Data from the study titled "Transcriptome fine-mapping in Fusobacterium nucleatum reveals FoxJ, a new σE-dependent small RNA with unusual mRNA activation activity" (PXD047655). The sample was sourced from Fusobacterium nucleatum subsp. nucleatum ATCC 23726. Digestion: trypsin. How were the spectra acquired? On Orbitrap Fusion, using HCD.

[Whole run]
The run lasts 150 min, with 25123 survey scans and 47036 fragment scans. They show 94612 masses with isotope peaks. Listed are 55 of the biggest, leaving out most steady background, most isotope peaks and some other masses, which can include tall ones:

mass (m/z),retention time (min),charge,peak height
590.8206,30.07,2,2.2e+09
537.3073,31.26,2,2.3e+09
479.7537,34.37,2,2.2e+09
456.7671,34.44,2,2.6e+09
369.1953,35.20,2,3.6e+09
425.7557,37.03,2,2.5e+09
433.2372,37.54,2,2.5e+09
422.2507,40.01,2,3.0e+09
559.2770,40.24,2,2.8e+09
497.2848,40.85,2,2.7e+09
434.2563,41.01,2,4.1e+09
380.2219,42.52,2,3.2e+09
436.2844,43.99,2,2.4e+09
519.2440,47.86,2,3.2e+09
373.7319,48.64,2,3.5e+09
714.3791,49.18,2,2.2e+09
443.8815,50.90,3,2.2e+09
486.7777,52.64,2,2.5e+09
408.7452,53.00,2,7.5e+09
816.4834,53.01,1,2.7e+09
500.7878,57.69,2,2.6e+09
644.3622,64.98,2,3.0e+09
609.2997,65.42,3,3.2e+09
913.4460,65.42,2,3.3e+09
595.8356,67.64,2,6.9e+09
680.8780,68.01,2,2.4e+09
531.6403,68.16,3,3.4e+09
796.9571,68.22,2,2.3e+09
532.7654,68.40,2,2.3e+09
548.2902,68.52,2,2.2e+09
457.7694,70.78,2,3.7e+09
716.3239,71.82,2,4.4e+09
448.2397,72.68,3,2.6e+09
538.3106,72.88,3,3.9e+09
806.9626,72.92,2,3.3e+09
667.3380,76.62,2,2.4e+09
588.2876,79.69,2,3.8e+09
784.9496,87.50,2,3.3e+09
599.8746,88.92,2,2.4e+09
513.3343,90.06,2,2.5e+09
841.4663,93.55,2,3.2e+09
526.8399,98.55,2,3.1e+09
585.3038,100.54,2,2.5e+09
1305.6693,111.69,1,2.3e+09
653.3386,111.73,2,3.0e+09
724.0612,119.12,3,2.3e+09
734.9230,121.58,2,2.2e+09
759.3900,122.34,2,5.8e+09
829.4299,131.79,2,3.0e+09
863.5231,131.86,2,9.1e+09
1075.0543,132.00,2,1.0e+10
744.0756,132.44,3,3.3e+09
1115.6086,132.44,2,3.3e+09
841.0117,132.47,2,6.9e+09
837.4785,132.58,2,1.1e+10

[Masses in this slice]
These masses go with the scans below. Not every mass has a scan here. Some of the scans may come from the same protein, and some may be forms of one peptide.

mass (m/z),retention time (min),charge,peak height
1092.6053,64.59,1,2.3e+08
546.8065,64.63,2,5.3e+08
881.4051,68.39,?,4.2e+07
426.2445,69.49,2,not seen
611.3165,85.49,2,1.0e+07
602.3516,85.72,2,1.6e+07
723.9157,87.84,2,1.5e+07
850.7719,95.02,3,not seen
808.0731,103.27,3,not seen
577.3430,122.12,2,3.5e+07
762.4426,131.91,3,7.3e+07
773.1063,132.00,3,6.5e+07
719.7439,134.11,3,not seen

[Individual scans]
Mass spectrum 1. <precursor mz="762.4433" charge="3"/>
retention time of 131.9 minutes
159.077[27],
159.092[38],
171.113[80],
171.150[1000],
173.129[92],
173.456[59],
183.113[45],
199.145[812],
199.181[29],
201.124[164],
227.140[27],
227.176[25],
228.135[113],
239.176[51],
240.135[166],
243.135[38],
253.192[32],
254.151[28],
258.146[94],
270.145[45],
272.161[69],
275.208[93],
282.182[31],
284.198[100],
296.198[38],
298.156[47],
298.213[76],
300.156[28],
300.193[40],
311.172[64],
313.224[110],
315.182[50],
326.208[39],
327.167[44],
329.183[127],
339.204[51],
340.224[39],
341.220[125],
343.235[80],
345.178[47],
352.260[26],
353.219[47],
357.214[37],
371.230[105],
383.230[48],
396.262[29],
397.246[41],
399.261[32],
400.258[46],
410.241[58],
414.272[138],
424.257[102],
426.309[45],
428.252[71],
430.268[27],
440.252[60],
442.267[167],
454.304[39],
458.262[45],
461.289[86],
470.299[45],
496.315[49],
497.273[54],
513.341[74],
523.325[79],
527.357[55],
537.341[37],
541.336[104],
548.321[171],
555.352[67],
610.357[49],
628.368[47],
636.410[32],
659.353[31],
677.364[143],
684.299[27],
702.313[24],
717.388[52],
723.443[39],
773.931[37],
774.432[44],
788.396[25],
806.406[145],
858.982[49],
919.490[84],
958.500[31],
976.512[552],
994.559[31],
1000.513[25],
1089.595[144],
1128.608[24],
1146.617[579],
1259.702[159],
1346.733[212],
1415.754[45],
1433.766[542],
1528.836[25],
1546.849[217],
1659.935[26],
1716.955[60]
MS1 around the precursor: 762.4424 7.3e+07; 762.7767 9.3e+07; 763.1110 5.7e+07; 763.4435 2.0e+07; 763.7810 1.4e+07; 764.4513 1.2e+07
Leading candidate: VVVTGLGLISSLGIGLEESWKK (confident, 99%)
From: 3-oxoacyl-[acyl-carrier-protein] synthase 2 (fabF, D5RC74)
Ions assigned: a2 at 171.150, b2 at 199.145, y10 at 1146.617, y8 at 976.512, y13 at 1433.766, y14 at 1546.849, y12 at 1346.733, y4 at 548.321, internal VTG-H2O at 240.135, internal VT at 201.124, y11 at 1259.702, y6 at 806.406, y9 at 1089.595, y5 at 677.364, internal TGLG at 329.183, internal GLGL at 341.220, internal GLG at 228.135, internal VTGL at 371.230, internal LGL at 284.198, internal VTG at 258.146, y2 at 275.208, internal VT-CO at 173.129, y3 at 461.289, y7 at 919.490, internal GL at 171.113, b3 at 298.213, internal TGL at 272.161, y16 at 1716.955, y13++ at 717.388, internal WK at 315.182, y16++ at 858.982, internal SSLG at 345.178, internal VT-H2O at 183.113, y13-H2O at 1415.754, y14++ 13C at 774.432, internal VVT at 300.193, immonium W at 159.092, internal LE at 243.135, internal VVTG at 357.214, y14++ at 773.931, b4 at 399.261, internal VVT-H2O at 282.182, y19++ at 994.559, y5-H2O at 659.353, y8-H2O at 958.500, internal LI-CO at 199.181, internal TGL-H2O at 254.151, internal GLE at 300.156, internal TG at 159.077, y15 at 1659.935, y14-H2O at 1528.836, internal LI at 227.176, y6-H2O at 788.396, y10-H2O at 1128.608

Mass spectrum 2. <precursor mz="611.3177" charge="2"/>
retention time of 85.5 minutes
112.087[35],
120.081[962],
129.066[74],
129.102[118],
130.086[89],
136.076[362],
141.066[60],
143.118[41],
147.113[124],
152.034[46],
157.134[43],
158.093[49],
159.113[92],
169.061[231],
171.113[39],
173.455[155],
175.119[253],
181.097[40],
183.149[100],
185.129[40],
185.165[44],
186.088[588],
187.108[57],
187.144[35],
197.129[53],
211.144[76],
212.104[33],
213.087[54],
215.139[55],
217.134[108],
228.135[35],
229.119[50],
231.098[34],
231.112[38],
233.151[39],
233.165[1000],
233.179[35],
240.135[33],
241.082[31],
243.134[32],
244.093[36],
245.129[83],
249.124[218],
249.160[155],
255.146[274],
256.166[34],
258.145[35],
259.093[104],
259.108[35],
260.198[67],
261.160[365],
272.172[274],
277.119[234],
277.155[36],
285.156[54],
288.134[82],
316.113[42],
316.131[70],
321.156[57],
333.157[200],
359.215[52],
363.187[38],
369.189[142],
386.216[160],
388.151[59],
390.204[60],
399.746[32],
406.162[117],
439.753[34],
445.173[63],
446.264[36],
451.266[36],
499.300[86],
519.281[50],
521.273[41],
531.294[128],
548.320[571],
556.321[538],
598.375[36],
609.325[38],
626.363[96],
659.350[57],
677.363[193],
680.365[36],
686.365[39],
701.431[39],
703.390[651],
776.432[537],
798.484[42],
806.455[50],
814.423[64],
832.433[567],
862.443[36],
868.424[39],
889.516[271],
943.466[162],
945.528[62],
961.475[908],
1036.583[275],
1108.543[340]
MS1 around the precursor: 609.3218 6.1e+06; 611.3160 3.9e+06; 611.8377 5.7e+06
Leading candidate: IFEEFGLNPR (confident, 99%)
From: Fructose-1,6-bisphosphatase class 3 (fbp, A0A323TZ37)
Ions assigned: a2 at 233.165, immonium F at 120.081, y8 at 961.475, y6 at 703.390, y7 at 832.433, y5 at 556.321, b2 at 261.160, y9 at 1108.543, y2-NH3 at 255.146, y2 at 272.172, y1 at 175.119, internal FE at 277.119, internal FE-CO at 249.124, y8-H2O at 943.466, y3 at 386.216, y3-NH3 at 369.189, internal FEE at 406.162, internal EE at 259.093, y4 at 499.300, y7-H2O at 814.423, b3 at 390.204, internal FEE-H2O at 388.151, internal GLN at 285.156, y1-NH3 at 158.093, internal GL-CO at 143.118, y6-NH3 at 686.365, internal GL at 171.113, immonium R-NH3 at 112.087, internal FE-H2O at 259.108, internal LN at 228.135, internal EE-CO at 231.098, internal NP at 212.104, internal EE-H2O at 241.082

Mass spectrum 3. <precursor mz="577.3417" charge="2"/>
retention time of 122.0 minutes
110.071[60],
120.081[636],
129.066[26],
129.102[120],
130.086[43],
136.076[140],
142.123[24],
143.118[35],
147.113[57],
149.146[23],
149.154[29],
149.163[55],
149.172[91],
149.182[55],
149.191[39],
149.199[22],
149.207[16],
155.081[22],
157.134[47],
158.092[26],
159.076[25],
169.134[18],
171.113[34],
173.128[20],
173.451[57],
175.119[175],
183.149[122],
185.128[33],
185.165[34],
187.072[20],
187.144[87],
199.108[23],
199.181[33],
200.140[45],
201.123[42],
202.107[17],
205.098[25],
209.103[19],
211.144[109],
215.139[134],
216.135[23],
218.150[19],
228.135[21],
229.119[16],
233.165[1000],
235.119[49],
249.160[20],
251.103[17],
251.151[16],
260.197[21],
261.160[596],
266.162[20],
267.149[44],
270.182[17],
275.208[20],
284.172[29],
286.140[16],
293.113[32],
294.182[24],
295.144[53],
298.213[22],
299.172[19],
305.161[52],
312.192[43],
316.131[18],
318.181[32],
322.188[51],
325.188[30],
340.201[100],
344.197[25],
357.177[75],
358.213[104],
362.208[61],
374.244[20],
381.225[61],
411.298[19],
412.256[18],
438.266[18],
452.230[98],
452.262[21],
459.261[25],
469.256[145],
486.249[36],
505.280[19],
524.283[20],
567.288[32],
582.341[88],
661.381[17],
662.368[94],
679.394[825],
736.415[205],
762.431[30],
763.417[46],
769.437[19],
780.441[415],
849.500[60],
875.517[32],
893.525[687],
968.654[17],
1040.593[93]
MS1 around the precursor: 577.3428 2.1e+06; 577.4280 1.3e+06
Leading candidate: LFITPIFFR (confident, 99%)
From: DUF374 domain-containing protein (HMPREF0397_1748, D5REW3)
Ions assigned: a2 at 233.165, y5 at 679.394, y7 at 893.525, immonium F at 120.081, b2 at 261.160, y6 at 780.441, y1 at 175.119, y3 at 469.256, internal IT at 215.139, internal PI-CO at 183.149, internal PI at 211.144, internal PIF at 358.213, y5++ at 340.201, y3-NH3 at 452.230, y5-NH3 at 662.368, y8 at 1040.593, y4 at 582.341, internal IT-CO at 187.144, internal FIT at 362.208, internal FF at 295.144, y2-NH3 at 305.161, y2 at 322.188, y6-NH3 at 763.417, internal FF-CO at 267.149, internal ITP at 312.192, internal TP-CO at 171.113, y7-H2O at 875.517, y6-H2O at 762.431, y1-NH3 at 158.092, internal FIT-H2O at 344.197, internal FITP at 459.261, internal ITP-H2O at 294.182, internal TP at 199.108, b3 at 374.244, internal PIFF at 505.280

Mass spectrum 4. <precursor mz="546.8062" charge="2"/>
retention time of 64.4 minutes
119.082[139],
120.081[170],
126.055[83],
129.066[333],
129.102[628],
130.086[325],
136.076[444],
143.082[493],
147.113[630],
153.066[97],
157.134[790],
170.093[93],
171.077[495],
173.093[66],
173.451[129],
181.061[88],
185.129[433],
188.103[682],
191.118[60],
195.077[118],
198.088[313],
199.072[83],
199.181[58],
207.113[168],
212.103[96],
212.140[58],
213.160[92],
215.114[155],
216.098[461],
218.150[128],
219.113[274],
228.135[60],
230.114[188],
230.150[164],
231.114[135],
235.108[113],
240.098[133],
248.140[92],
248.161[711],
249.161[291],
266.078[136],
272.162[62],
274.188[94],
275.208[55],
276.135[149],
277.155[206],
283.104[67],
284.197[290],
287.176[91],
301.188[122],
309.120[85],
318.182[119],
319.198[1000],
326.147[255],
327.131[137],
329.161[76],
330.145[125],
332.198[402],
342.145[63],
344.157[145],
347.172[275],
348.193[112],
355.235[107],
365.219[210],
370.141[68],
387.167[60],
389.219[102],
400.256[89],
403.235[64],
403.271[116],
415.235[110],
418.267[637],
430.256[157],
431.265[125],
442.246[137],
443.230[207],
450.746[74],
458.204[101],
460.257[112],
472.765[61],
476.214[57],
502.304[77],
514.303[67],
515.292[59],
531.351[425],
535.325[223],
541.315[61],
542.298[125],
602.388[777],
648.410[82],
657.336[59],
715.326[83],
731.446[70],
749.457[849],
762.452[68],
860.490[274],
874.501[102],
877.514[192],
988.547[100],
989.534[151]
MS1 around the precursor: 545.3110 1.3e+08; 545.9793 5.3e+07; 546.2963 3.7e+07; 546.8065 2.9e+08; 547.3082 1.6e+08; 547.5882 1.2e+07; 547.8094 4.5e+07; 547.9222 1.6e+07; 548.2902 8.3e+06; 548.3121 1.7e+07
Leading candidate: NTQFALVATK (confident, 99%)
From: 3-oxoacyl-[acyl-carrier-protein] synthase 2 (fabF, D5RC74)
Ions assigned: y3 at 319.198, y7 at 749.457, internal AL-CO at 157.134, y6 at 602.388, y2 at 248.161, a2 at 188.103, y4 at 418.267, y1 at 147.113, y1-H2O at 129.102, b2 at 216.098, internal AL at 185.129, y5 at 531.351, internal FAL at 332.198, y1-NH3 at 130.086, b2-H2O at 198.088, internal ALV at 284.197, internal QFA at 347.172, internal FA at 219.113, y8-NH3 at 860.490, b3-H2O at 326.147, y8 at 877.514, internal TQ at 230.114, immonium F at 120.081, y2-H2O at 230.150, y8-H2O++ at 430.256, internal QF at 276.135, b3 at 344.157, b3-NH3 at 327.131, internal FALV at 431.265, y3-H2O at 301.188, internal QFAL at 460.257, internal ALVA at 355.235, internal TQ-H2O at 212.103, internal QF-CO at 248.140, internal LV at 213.160, y4-H2O at 400.256, b2-NH3 at 199.072, y7-H2O at 731.446, internal AT at 173.093, internal VAT at 272.162, internal FA-CO at 191.118, b6-H2O at 657.336
Likely also present: AGSNNIGIFAK (2+, m/z 546.30): b2 at 129.066, y2 at 218.150, y3 at 365.219, y5 at 535.325, y6 at 648.410, y7 at 762.452

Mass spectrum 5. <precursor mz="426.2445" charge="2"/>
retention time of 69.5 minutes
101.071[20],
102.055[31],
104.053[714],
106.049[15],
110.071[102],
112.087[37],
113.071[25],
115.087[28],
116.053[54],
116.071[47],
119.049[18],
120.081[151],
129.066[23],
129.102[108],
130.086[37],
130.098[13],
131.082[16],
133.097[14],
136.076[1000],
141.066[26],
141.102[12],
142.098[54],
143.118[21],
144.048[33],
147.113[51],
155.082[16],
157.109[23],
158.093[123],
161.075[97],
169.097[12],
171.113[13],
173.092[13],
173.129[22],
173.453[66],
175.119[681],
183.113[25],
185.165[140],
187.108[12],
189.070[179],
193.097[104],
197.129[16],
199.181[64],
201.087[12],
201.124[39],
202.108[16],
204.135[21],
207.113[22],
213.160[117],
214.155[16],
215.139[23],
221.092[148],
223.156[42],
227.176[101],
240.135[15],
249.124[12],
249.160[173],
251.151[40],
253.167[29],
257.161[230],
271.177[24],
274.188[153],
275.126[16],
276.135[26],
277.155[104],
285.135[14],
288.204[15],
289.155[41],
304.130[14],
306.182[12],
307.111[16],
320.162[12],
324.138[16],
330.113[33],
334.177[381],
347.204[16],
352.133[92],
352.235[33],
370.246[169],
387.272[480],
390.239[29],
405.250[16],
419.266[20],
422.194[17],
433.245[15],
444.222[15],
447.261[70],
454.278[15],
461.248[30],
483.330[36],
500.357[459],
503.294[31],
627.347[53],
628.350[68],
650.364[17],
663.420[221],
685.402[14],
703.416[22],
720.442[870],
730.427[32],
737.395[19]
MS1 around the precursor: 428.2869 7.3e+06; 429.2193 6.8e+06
Leading candidate: MGYILVR (confident, 99%)
From: DUF374 domain-containing protein (HMPREF0397_1748, D5REW3)
Ions assigned: immonium Y at 136.076, y6 at 720.442, immonium M at 104.053, y1 at 175.119, y3 at 387.272, y4 at 500.357, internal GYI at 334.177, y2-NH3 at 257.161, y5 at 663.420, b2 at 189.070, internal YI-CO at 249.160, y3-NH3 at 370.246, y2 at 274.188, internal GY at 221.092, internal LV-CO at 185.165, y1-NH3 at 158.093, internal LV at 213.160, internal YI at 277.155, internal GY-CO at 193.097, internal IL at 227.176, a2 at 161.075, b3 at 352.133, internal GYIL at 447.261, internal IL-CO at 199.181, immonium R-NH3 at 112.087, y4-NH3 at 483.330, internal YIL at 390.239, y1-H2O at 157.109, y6-NH3 at 703.416, a3 at 324.138

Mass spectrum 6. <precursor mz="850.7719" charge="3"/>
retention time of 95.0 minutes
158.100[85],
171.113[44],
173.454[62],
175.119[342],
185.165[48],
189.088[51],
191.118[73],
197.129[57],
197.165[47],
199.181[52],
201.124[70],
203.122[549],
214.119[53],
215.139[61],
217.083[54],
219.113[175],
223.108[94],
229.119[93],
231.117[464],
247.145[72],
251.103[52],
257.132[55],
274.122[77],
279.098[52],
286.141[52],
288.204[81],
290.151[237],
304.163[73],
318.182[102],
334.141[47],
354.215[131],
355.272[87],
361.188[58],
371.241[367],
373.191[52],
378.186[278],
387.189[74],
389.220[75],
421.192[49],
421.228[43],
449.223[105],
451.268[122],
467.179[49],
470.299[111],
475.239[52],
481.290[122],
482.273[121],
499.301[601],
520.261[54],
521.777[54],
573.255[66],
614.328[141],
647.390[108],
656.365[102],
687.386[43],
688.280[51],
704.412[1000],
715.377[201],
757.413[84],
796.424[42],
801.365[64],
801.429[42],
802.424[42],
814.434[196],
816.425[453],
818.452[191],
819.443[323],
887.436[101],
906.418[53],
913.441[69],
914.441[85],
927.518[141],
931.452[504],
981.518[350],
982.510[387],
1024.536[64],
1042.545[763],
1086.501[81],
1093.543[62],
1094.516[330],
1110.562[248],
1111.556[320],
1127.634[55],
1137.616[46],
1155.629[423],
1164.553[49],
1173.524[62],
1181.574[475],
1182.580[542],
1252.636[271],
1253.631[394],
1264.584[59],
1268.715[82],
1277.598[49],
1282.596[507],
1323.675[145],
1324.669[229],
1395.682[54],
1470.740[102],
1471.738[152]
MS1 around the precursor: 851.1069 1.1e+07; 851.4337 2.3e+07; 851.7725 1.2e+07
Leading candidate: KLIDGETGIDLITSYDTTDQPVR (confident, 99%)
From: 3-oxoacyl-[acyl-carrier-protein] synthase 2 (fabF, D5RC74)
Ions assigned: b10 at 1042.545, y4 at 499.301, y11 at 1282.596, y8 at 931.452, y7 at 816.425, b11 at 1155.629, y3 at 371.241, y1 at 175.119, y9 at 1094.516, y6 at 715.377, b8 at 814.434, y5 at 614.328, b9 at 927.518, y3-NH3 at 354.215, y4-H2O at 481.290, y4-NH3 at 482.273, b4 at 470.299, b6 at 656.365, b3 at 355.272, b7 at 757.413, b12 at 1268.715, internal TGID at 387.189, y8-H2O at 913.441, b10-H2O at 1024.536, y11-H2O at 1264.584, a11 at 1127.634, y12 at 1395.682, b10++ at 521.777, internal IDG at 286.141, internal TSYD at 467.179, b11-H2O at 1137.616, b8-H2O at 796.424, b15-H2O++ at 801.429
Likely also present: MVFAAAEYNGPVYLR (2+, m/z 850.93): b2 at 231.117, y2 at 288.204, b3 at 378.186, b4 at 449.223, y3 at 451.268, b5 at 520.261, y5 at 647.390, y6 at 704.412, y7 at 818.452, y8 at 981.518, y9 at 1110.562, y11 at 1252.636, y12 at 1323.675, y13 at 1470.740

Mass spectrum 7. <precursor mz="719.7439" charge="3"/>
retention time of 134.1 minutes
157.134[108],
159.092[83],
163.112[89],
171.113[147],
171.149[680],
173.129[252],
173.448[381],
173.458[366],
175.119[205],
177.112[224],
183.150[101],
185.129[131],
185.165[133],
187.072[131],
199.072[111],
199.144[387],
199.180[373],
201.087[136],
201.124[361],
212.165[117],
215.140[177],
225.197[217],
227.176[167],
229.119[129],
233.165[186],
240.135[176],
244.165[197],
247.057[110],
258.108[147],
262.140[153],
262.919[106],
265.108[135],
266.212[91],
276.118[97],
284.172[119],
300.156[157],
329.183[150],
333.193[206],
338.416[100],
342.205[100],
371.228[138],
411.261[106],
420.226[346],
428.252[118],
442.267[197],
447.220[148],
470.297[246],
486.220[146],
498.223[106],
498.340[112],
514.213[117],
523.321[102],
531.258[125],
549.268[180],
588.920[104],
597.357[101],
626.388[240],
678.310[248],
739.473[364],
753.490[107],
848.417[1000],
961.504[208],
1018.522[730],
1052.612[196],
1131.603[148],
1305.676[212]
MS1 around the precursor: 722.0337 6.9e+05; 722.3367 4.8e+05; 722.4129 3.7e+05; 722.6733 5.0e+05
Compared with scan 1, this peptide measures about 128.10 Da lighter. Recurring here: scan 1's b2. Moved by the same mass: scan 1's y3 to 333.193 (y2 here), y4 to 420.226 (y3 here), y5 to 549.268 (y4 here), y6 to 678.310 (y5 here), y8 to 848.417 (y7 here).
Leading candidate: VVVTGLGLISSLGIGLEESWK (confident, 99%)
From: 3-oxoacyl-[acyl-carrier-protein] synthase 2 (fabF, D5RC74)
Ions assigned: y7 at 848.417, y9 at 1018.522, a2 at 171.149, b2 at 199.144, b8 at 739.473, y3 at 420.226, y5 at 678.310, b7 at 626.388, y12 at 1305.676, y8 at 961.504, y2 at 333.193, y4 at 549.268, internal GLE at 300.156, internal TGLG at 329.183, y10 at 1131.603, internal VTGL at 371.228, y4-H2O at 531.258, immonium W at 159.092

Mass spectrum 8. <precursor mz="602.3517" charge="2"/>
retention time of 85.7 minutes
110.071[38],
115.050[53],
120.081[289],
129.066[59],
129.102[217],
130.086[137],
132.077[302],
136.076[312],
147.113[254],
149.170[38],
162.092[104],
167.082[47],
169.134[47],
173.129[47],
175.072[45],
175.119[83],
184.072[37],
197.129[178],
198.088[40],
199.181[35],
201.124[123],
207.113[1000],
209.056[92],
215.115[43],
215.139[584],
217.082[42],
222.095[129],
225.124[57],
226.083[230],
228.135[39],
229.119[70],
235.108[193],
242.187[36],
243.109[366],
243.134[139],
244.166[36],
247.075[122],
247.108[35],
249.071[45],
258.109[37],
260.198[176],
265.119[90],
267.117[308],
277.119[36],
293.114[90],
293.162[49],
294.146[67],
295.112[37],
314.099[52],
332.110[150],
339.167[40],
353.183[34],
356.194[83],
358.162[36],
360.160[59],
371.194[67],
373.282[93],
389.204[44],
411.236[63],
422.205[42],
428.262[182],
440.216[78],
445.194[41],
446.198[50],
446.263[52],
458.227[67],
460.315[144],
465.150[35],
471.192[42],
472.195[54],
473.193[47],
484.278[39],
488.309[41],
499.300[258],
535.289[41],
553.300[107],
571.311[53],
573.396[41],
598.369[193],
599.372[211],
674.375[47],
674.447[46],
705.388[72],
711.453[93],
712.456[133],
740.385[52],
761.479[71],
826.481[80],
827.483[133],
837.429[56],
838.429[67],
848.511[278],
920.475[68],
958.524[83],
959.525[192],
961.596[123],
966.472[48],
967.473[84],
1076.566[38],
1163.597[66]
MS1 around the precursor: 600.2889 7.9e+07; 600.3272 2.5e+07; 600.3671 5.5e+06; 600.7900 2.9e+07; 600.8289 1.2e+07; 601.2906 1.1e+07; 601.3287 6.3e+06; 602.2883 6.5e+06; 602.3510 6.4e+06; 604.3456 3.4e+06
Leading candidate: NQISSTISLLK (confident, 99%)
From: DUF374 domain-containing protein (HMPREF0397_1748, D5REW3)
Ions assigned: b2 at 243.109, y8 at 848.511, y1 at 147.113, b2-NH3 at 226.083, y1-H2O at 129.102, y2 at 260.198, y4 at 460.315, y1-NH3 at 130.086, y9 at 961.596, y3 at 373.282, b3 at 356.194, y7 at 761.479, y6 at 674.447, a2 at 215.115, y5 at 573.396, b3-NH3 at 339.167, y2-H2O at 242.187

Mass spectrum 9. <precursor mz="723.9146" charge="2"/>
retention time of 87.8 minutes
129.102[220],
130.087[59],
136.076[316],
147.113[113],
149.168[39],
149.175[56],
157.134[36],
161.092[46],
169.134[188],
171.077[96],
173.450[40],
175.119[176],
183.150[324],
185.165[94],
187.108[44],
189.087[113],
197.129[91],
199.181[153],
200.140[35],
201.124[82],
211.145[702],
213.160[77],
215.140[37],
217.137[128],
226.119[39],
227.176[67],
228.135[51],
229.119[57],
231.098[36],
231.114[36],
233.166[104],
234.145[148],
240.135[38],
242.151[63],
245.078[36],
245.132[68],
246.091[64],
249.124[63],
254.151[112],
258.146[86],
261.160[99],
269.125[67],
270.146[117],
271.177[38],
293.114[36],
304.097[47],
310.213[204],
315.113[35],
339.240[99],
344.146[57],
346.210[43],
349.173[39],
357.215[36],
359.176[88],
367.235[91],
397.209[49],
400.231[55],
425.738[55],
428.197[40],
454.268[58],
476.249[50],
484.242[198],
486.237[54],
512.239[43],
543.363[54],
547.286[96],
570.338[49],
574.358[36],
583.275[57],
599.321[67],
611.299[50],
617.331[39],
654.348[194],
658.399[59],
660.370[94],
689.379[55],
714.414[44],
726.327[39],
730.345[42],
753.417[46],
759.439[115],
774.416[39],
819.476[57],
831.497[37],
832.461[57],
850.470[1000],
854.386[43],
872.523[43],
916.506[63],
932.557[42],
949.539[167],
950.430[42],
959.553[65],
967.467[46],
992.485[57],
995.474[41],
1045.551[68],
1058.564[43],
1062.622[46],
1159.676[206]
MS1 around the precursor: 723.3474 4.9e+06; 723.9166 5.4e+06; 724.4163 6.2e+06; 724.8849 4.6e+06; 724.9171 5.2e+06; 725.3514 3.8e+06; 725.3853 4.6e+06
Leading candidate: TSVPLVPVGISYSK (confident, 99%)
From: DUF374 domain-containing protein (HMPREF0397_1748, D5REW3)
Ions assigned: y8 at 850.470, immonium Y at 136.076, y1-H2O at 129.102, y11 at 1159.676, internal VPL at 310.213, y4 at 484.242, y6 at 654.348, y9 at 949.539, y2 at 234.145, b3-H2O at 270.146, y1 at 147.113, b2 at 189.087, internal PVG at 254.151, b2-H2O at 171.077, internal PVGI at 367.235, internal GIS at 258.146, y1-NH3 at 130.087, internal PVGIS at 454.268, y8-H2O at 832.461, y8++ at 425.738, y3 at 397.209, y10 at 1062.622, a2 at 161.092, y7 at 753.417, internal PVGISY at 617.331, internal GIS-H2O at 240.135, internal VGIS at 357.215
Likely also present: LMNMSIVIANTNK (2+, m/z 724.88): b2 at 245.132, b3 at 359.176, y4 at 476.249, y5 at 547.286, y6 at 660.370, y7 at 759.439, y8 at 872.523, y9 at 959.553

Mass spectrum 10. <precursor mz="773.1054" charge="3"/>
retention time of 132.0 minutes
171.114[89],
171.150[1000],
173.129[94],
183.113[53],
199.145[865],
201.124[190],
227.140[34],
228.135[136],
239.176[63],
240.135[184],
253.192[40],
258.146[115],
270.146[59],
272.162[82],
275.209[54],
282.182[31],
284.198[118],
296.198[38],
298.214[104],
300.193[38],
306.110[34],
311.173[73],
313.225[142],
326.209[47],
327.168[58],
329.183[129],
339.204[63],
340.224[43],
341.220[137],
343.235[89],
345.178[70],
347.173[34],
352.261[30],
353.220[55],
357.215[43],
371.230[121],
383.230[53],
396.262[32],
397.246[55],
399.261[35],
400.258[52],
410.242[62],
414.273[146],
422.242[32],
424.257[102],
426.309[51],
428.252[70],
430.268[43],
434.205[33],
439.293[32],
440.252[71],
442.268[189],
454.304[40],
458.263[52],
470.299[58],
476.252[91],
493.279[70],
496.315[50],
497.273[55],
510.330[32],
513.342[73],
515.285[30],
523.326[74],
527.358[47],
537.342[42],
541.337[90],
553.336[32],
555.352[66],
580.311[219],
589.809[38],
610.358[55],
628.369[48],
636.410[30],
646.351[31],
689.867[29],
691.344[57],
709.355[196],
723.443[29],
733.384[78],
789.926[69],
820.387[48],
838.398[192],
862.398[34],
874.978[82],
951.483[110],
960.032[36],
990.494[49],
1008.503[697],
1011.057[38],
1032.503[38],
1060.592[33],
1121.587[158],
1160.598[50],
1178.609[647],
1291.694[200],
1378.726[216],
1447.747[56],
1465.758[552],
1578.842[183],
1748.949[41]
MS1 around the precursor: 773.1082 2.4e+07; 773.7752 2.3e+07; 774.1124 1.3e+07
Compared with scan 1, the neutral mass is about 31.99 Da heavier. The peaks in common include that scan's b2, b3, b4 and y2. Moved by the same mass: scan 1's y3 to 493.279, y4 to 580.311, y5 to 709.355, y6 to 838.398, y7 to 951.483.
Leading candidate: VVVTGLGLISSLGIGLEESW[Dioxidation]KK (probable, 90%)
From: 3-oxoacyl-[acyl-carrier-protein] synthase 2 (fabF, D5RC74)
Ions assigned: a2 at 171.150, b2 at 199.145, y8 at 1008.503, y10 at 1178.609, y13 at 1465.758, y4 at 580.311, y12 at 1378.726, y11 at 1291.694, y5 at 709.355, y6 at 838.398, internal VT at 201.124, internal VTG-H2O at 240.135, y14 at 1578.842, y9 at 1121.587, internal GLGL at 341.220, internal GLG at 228.135, internal TGLG at 329.183, internal VTGL at 371.230, internal LGL at 284.198, internal VTG at 258.146, y7 at 951.483, b3 at 298.214, internal VT-CO at 173.129, internal GL at 171.114, internal TGL at 272.162, y16++ at 874.978, y13++ at 733.384, internal SSLG at 345.178, y3 at 493.279, y14++ at 789.926, y5-H2O at 691.344, y13-H2O at 1447.747, y2 at 275.209, internal VT-H2O at 183.113, y10-H2O at 1160.598, y8-H2O at 990.494, y6-H2O at 820.387, internal VVTG at 357.215, y16 at 1748.949, internal VVT at 300.193, y10++ at 589.809, y18++ at 960.032, b4 at 399.261, internal SW[Dioxidation] at 306.110, internal W[Dioxidation]K at 347.173, internal SW[Dioxidation]K at 434.205, internal VVT-H2O at 282.182, y11++ at 646.351, y12++ at 689.867

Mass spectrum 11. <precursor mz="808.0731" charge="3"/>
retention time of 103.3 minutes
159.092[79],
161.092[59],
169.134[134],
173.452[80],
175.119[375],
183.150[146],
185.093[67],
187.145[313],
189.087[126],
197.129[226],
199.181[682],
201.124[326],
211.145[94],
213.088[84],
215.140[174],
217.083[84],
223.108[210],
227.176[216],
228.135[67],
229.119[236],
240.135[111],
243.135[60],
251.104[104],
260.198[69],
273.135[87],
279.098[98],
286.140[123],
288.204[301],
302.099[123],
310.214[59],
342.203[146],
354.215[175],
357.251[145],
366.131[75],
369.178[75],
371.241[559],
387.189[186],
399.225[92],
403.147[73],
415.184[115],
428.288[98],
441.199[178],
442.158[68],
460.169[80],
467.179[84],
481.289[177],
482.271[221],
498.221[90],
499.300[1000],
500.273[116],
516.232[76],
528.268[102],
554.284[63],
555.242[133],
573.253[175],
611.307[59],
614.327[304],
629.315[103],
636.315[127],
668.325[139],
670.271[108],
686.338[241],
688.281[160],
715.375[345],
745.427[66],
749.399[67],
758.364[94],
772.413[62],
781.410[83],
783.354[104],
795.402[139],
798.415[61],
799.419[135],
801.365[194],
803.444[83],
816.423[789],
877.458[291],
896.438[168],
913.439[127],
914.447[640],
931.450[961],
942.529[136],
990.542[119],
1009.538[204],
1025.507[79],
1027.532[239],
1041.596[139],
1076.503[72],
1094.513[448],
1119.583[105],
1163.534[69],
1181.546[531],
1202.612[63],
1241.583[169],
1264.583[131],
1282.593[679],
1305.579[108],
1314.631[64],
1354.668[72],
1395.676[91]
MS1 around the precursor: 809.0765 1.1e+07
Against scan 6, this peptide measures about 128.10 Da lighter. The peaks in common include that scan's y4, y5, y6, y7, y8, y9, y11 and y12. Shifted by that mass: scan 6's b3 to 227.176 (b2 here), b4 to 342.203 (b3 here), b6 to 528.268 (b5 here), b7 to 629.315 (b6 here), b8 to 686.338 (b7 here).
Leading candidate: LIDGETGIDLITSYDTTDQPVR (confident, 99%)
From: 3-oxoacyl-[acyl-carrier-protein] synthase 2 (fabF, D5RC74)
Ions assigned: y4 at 499.300, y8 at 931.450, y7 at 816.423, a2 at 199.181, y11 at 1282.593, b9 at 914.447, y3 at 371.241, y10 at 1181.546, y9 at 1094.513, y1 at 175.119, y6 at 715.375, internal ID-CO at 201.124, internal IT-CO at 187.145, y5 at 614.327, b7 at 686.338, b10 at 1027.532, internal ID at 229.119, internal PV at 197.129, y4-NH3 at 482.271, b2 at 227.176, internal SY-CO at 223.108, internal TGID at 387.189, y4-H2O at 481.289, y3-NH3 at 354.215, internal IT at 215.140, b9-H2O at 896.438, b3 at 342.203, b7-H2O at 668.325, b8 at 799.419, internal PV-CO at 169.134, y11-H2O at 1264.583, y8-H2O at 913.439, internal TS at 189.087, internal DGE at 302.099, internal IDG at 286.140, a5 at 500.273, internal IDGE at 415.184, internal SY at 251.104, b6 at 629.315, b5 at 528.268, internal YD at 279.098, b4 at 399.225, y12 at 1395.676, internal TSYD at 467.179, internal DT at 217.083, b8-H2O at 781.410, internal SYD at 366.131, internal DGET at 403.147, y9-H2O at 1076.503, y10-H2O at 1163.534, y7-H2O at 798.415, internal TS-CO at 161.092, b6-H2O at 611.307

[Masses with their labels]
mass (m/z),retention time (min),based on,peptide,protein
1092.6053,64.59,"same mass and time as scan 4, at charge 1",NTQFALVATK,fabF
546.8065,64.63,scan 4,NTQFALVATK,fabF
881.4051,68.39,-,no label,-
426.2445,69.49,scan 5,MGYILVR,DUF374 domain-containing protein (D5REW3)
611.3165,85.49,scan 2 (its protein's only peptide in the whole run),IFEEFGLNPR,fbp (rests on one peptide)
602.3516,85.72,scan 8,NQISSTISLLK,DUF374 domain-containing protein (D5REW3)
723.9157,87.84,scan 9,TSVPLVPVGISYSK,DUF374 domain-containing protein (D5REW3)
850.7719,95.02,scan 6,KLIDGETGIDLITSYDTTDQPVR,fabF
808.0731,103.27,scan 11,LIDGETGIDLITSYDTTDQPVR,fabF
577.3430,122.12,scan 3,LFITPIFFR,DUF374 domain-containing protein (D5REW3)
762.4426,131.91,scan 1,VVVTGLGLISSLGIGLEESWKK,fabF
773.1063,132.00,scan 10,VVVTGLGLISSLGIGLEESW[Dioxidation]KK,fabF
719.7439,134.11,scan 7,VVVTGLGLISSLGIGLEESWK,fabF

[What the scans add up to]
- Scans 1, 4, 6, 7, 10 and 11: 5 peptides of 3-oxoacyl-[acyl-carrier-protein] synthase 2 (fabF, D5RC74). These scans cover residues 4-47 and 73-82 of its 413 residues.
- Scans 3, 5, 8 and 9: 4 peptides of DUF374 domain-containing protein (HMPREF0397_1748, D5REW3). These scans cover residues 50-58, 83-89, 95-105 and 138-151 of its 207 residues.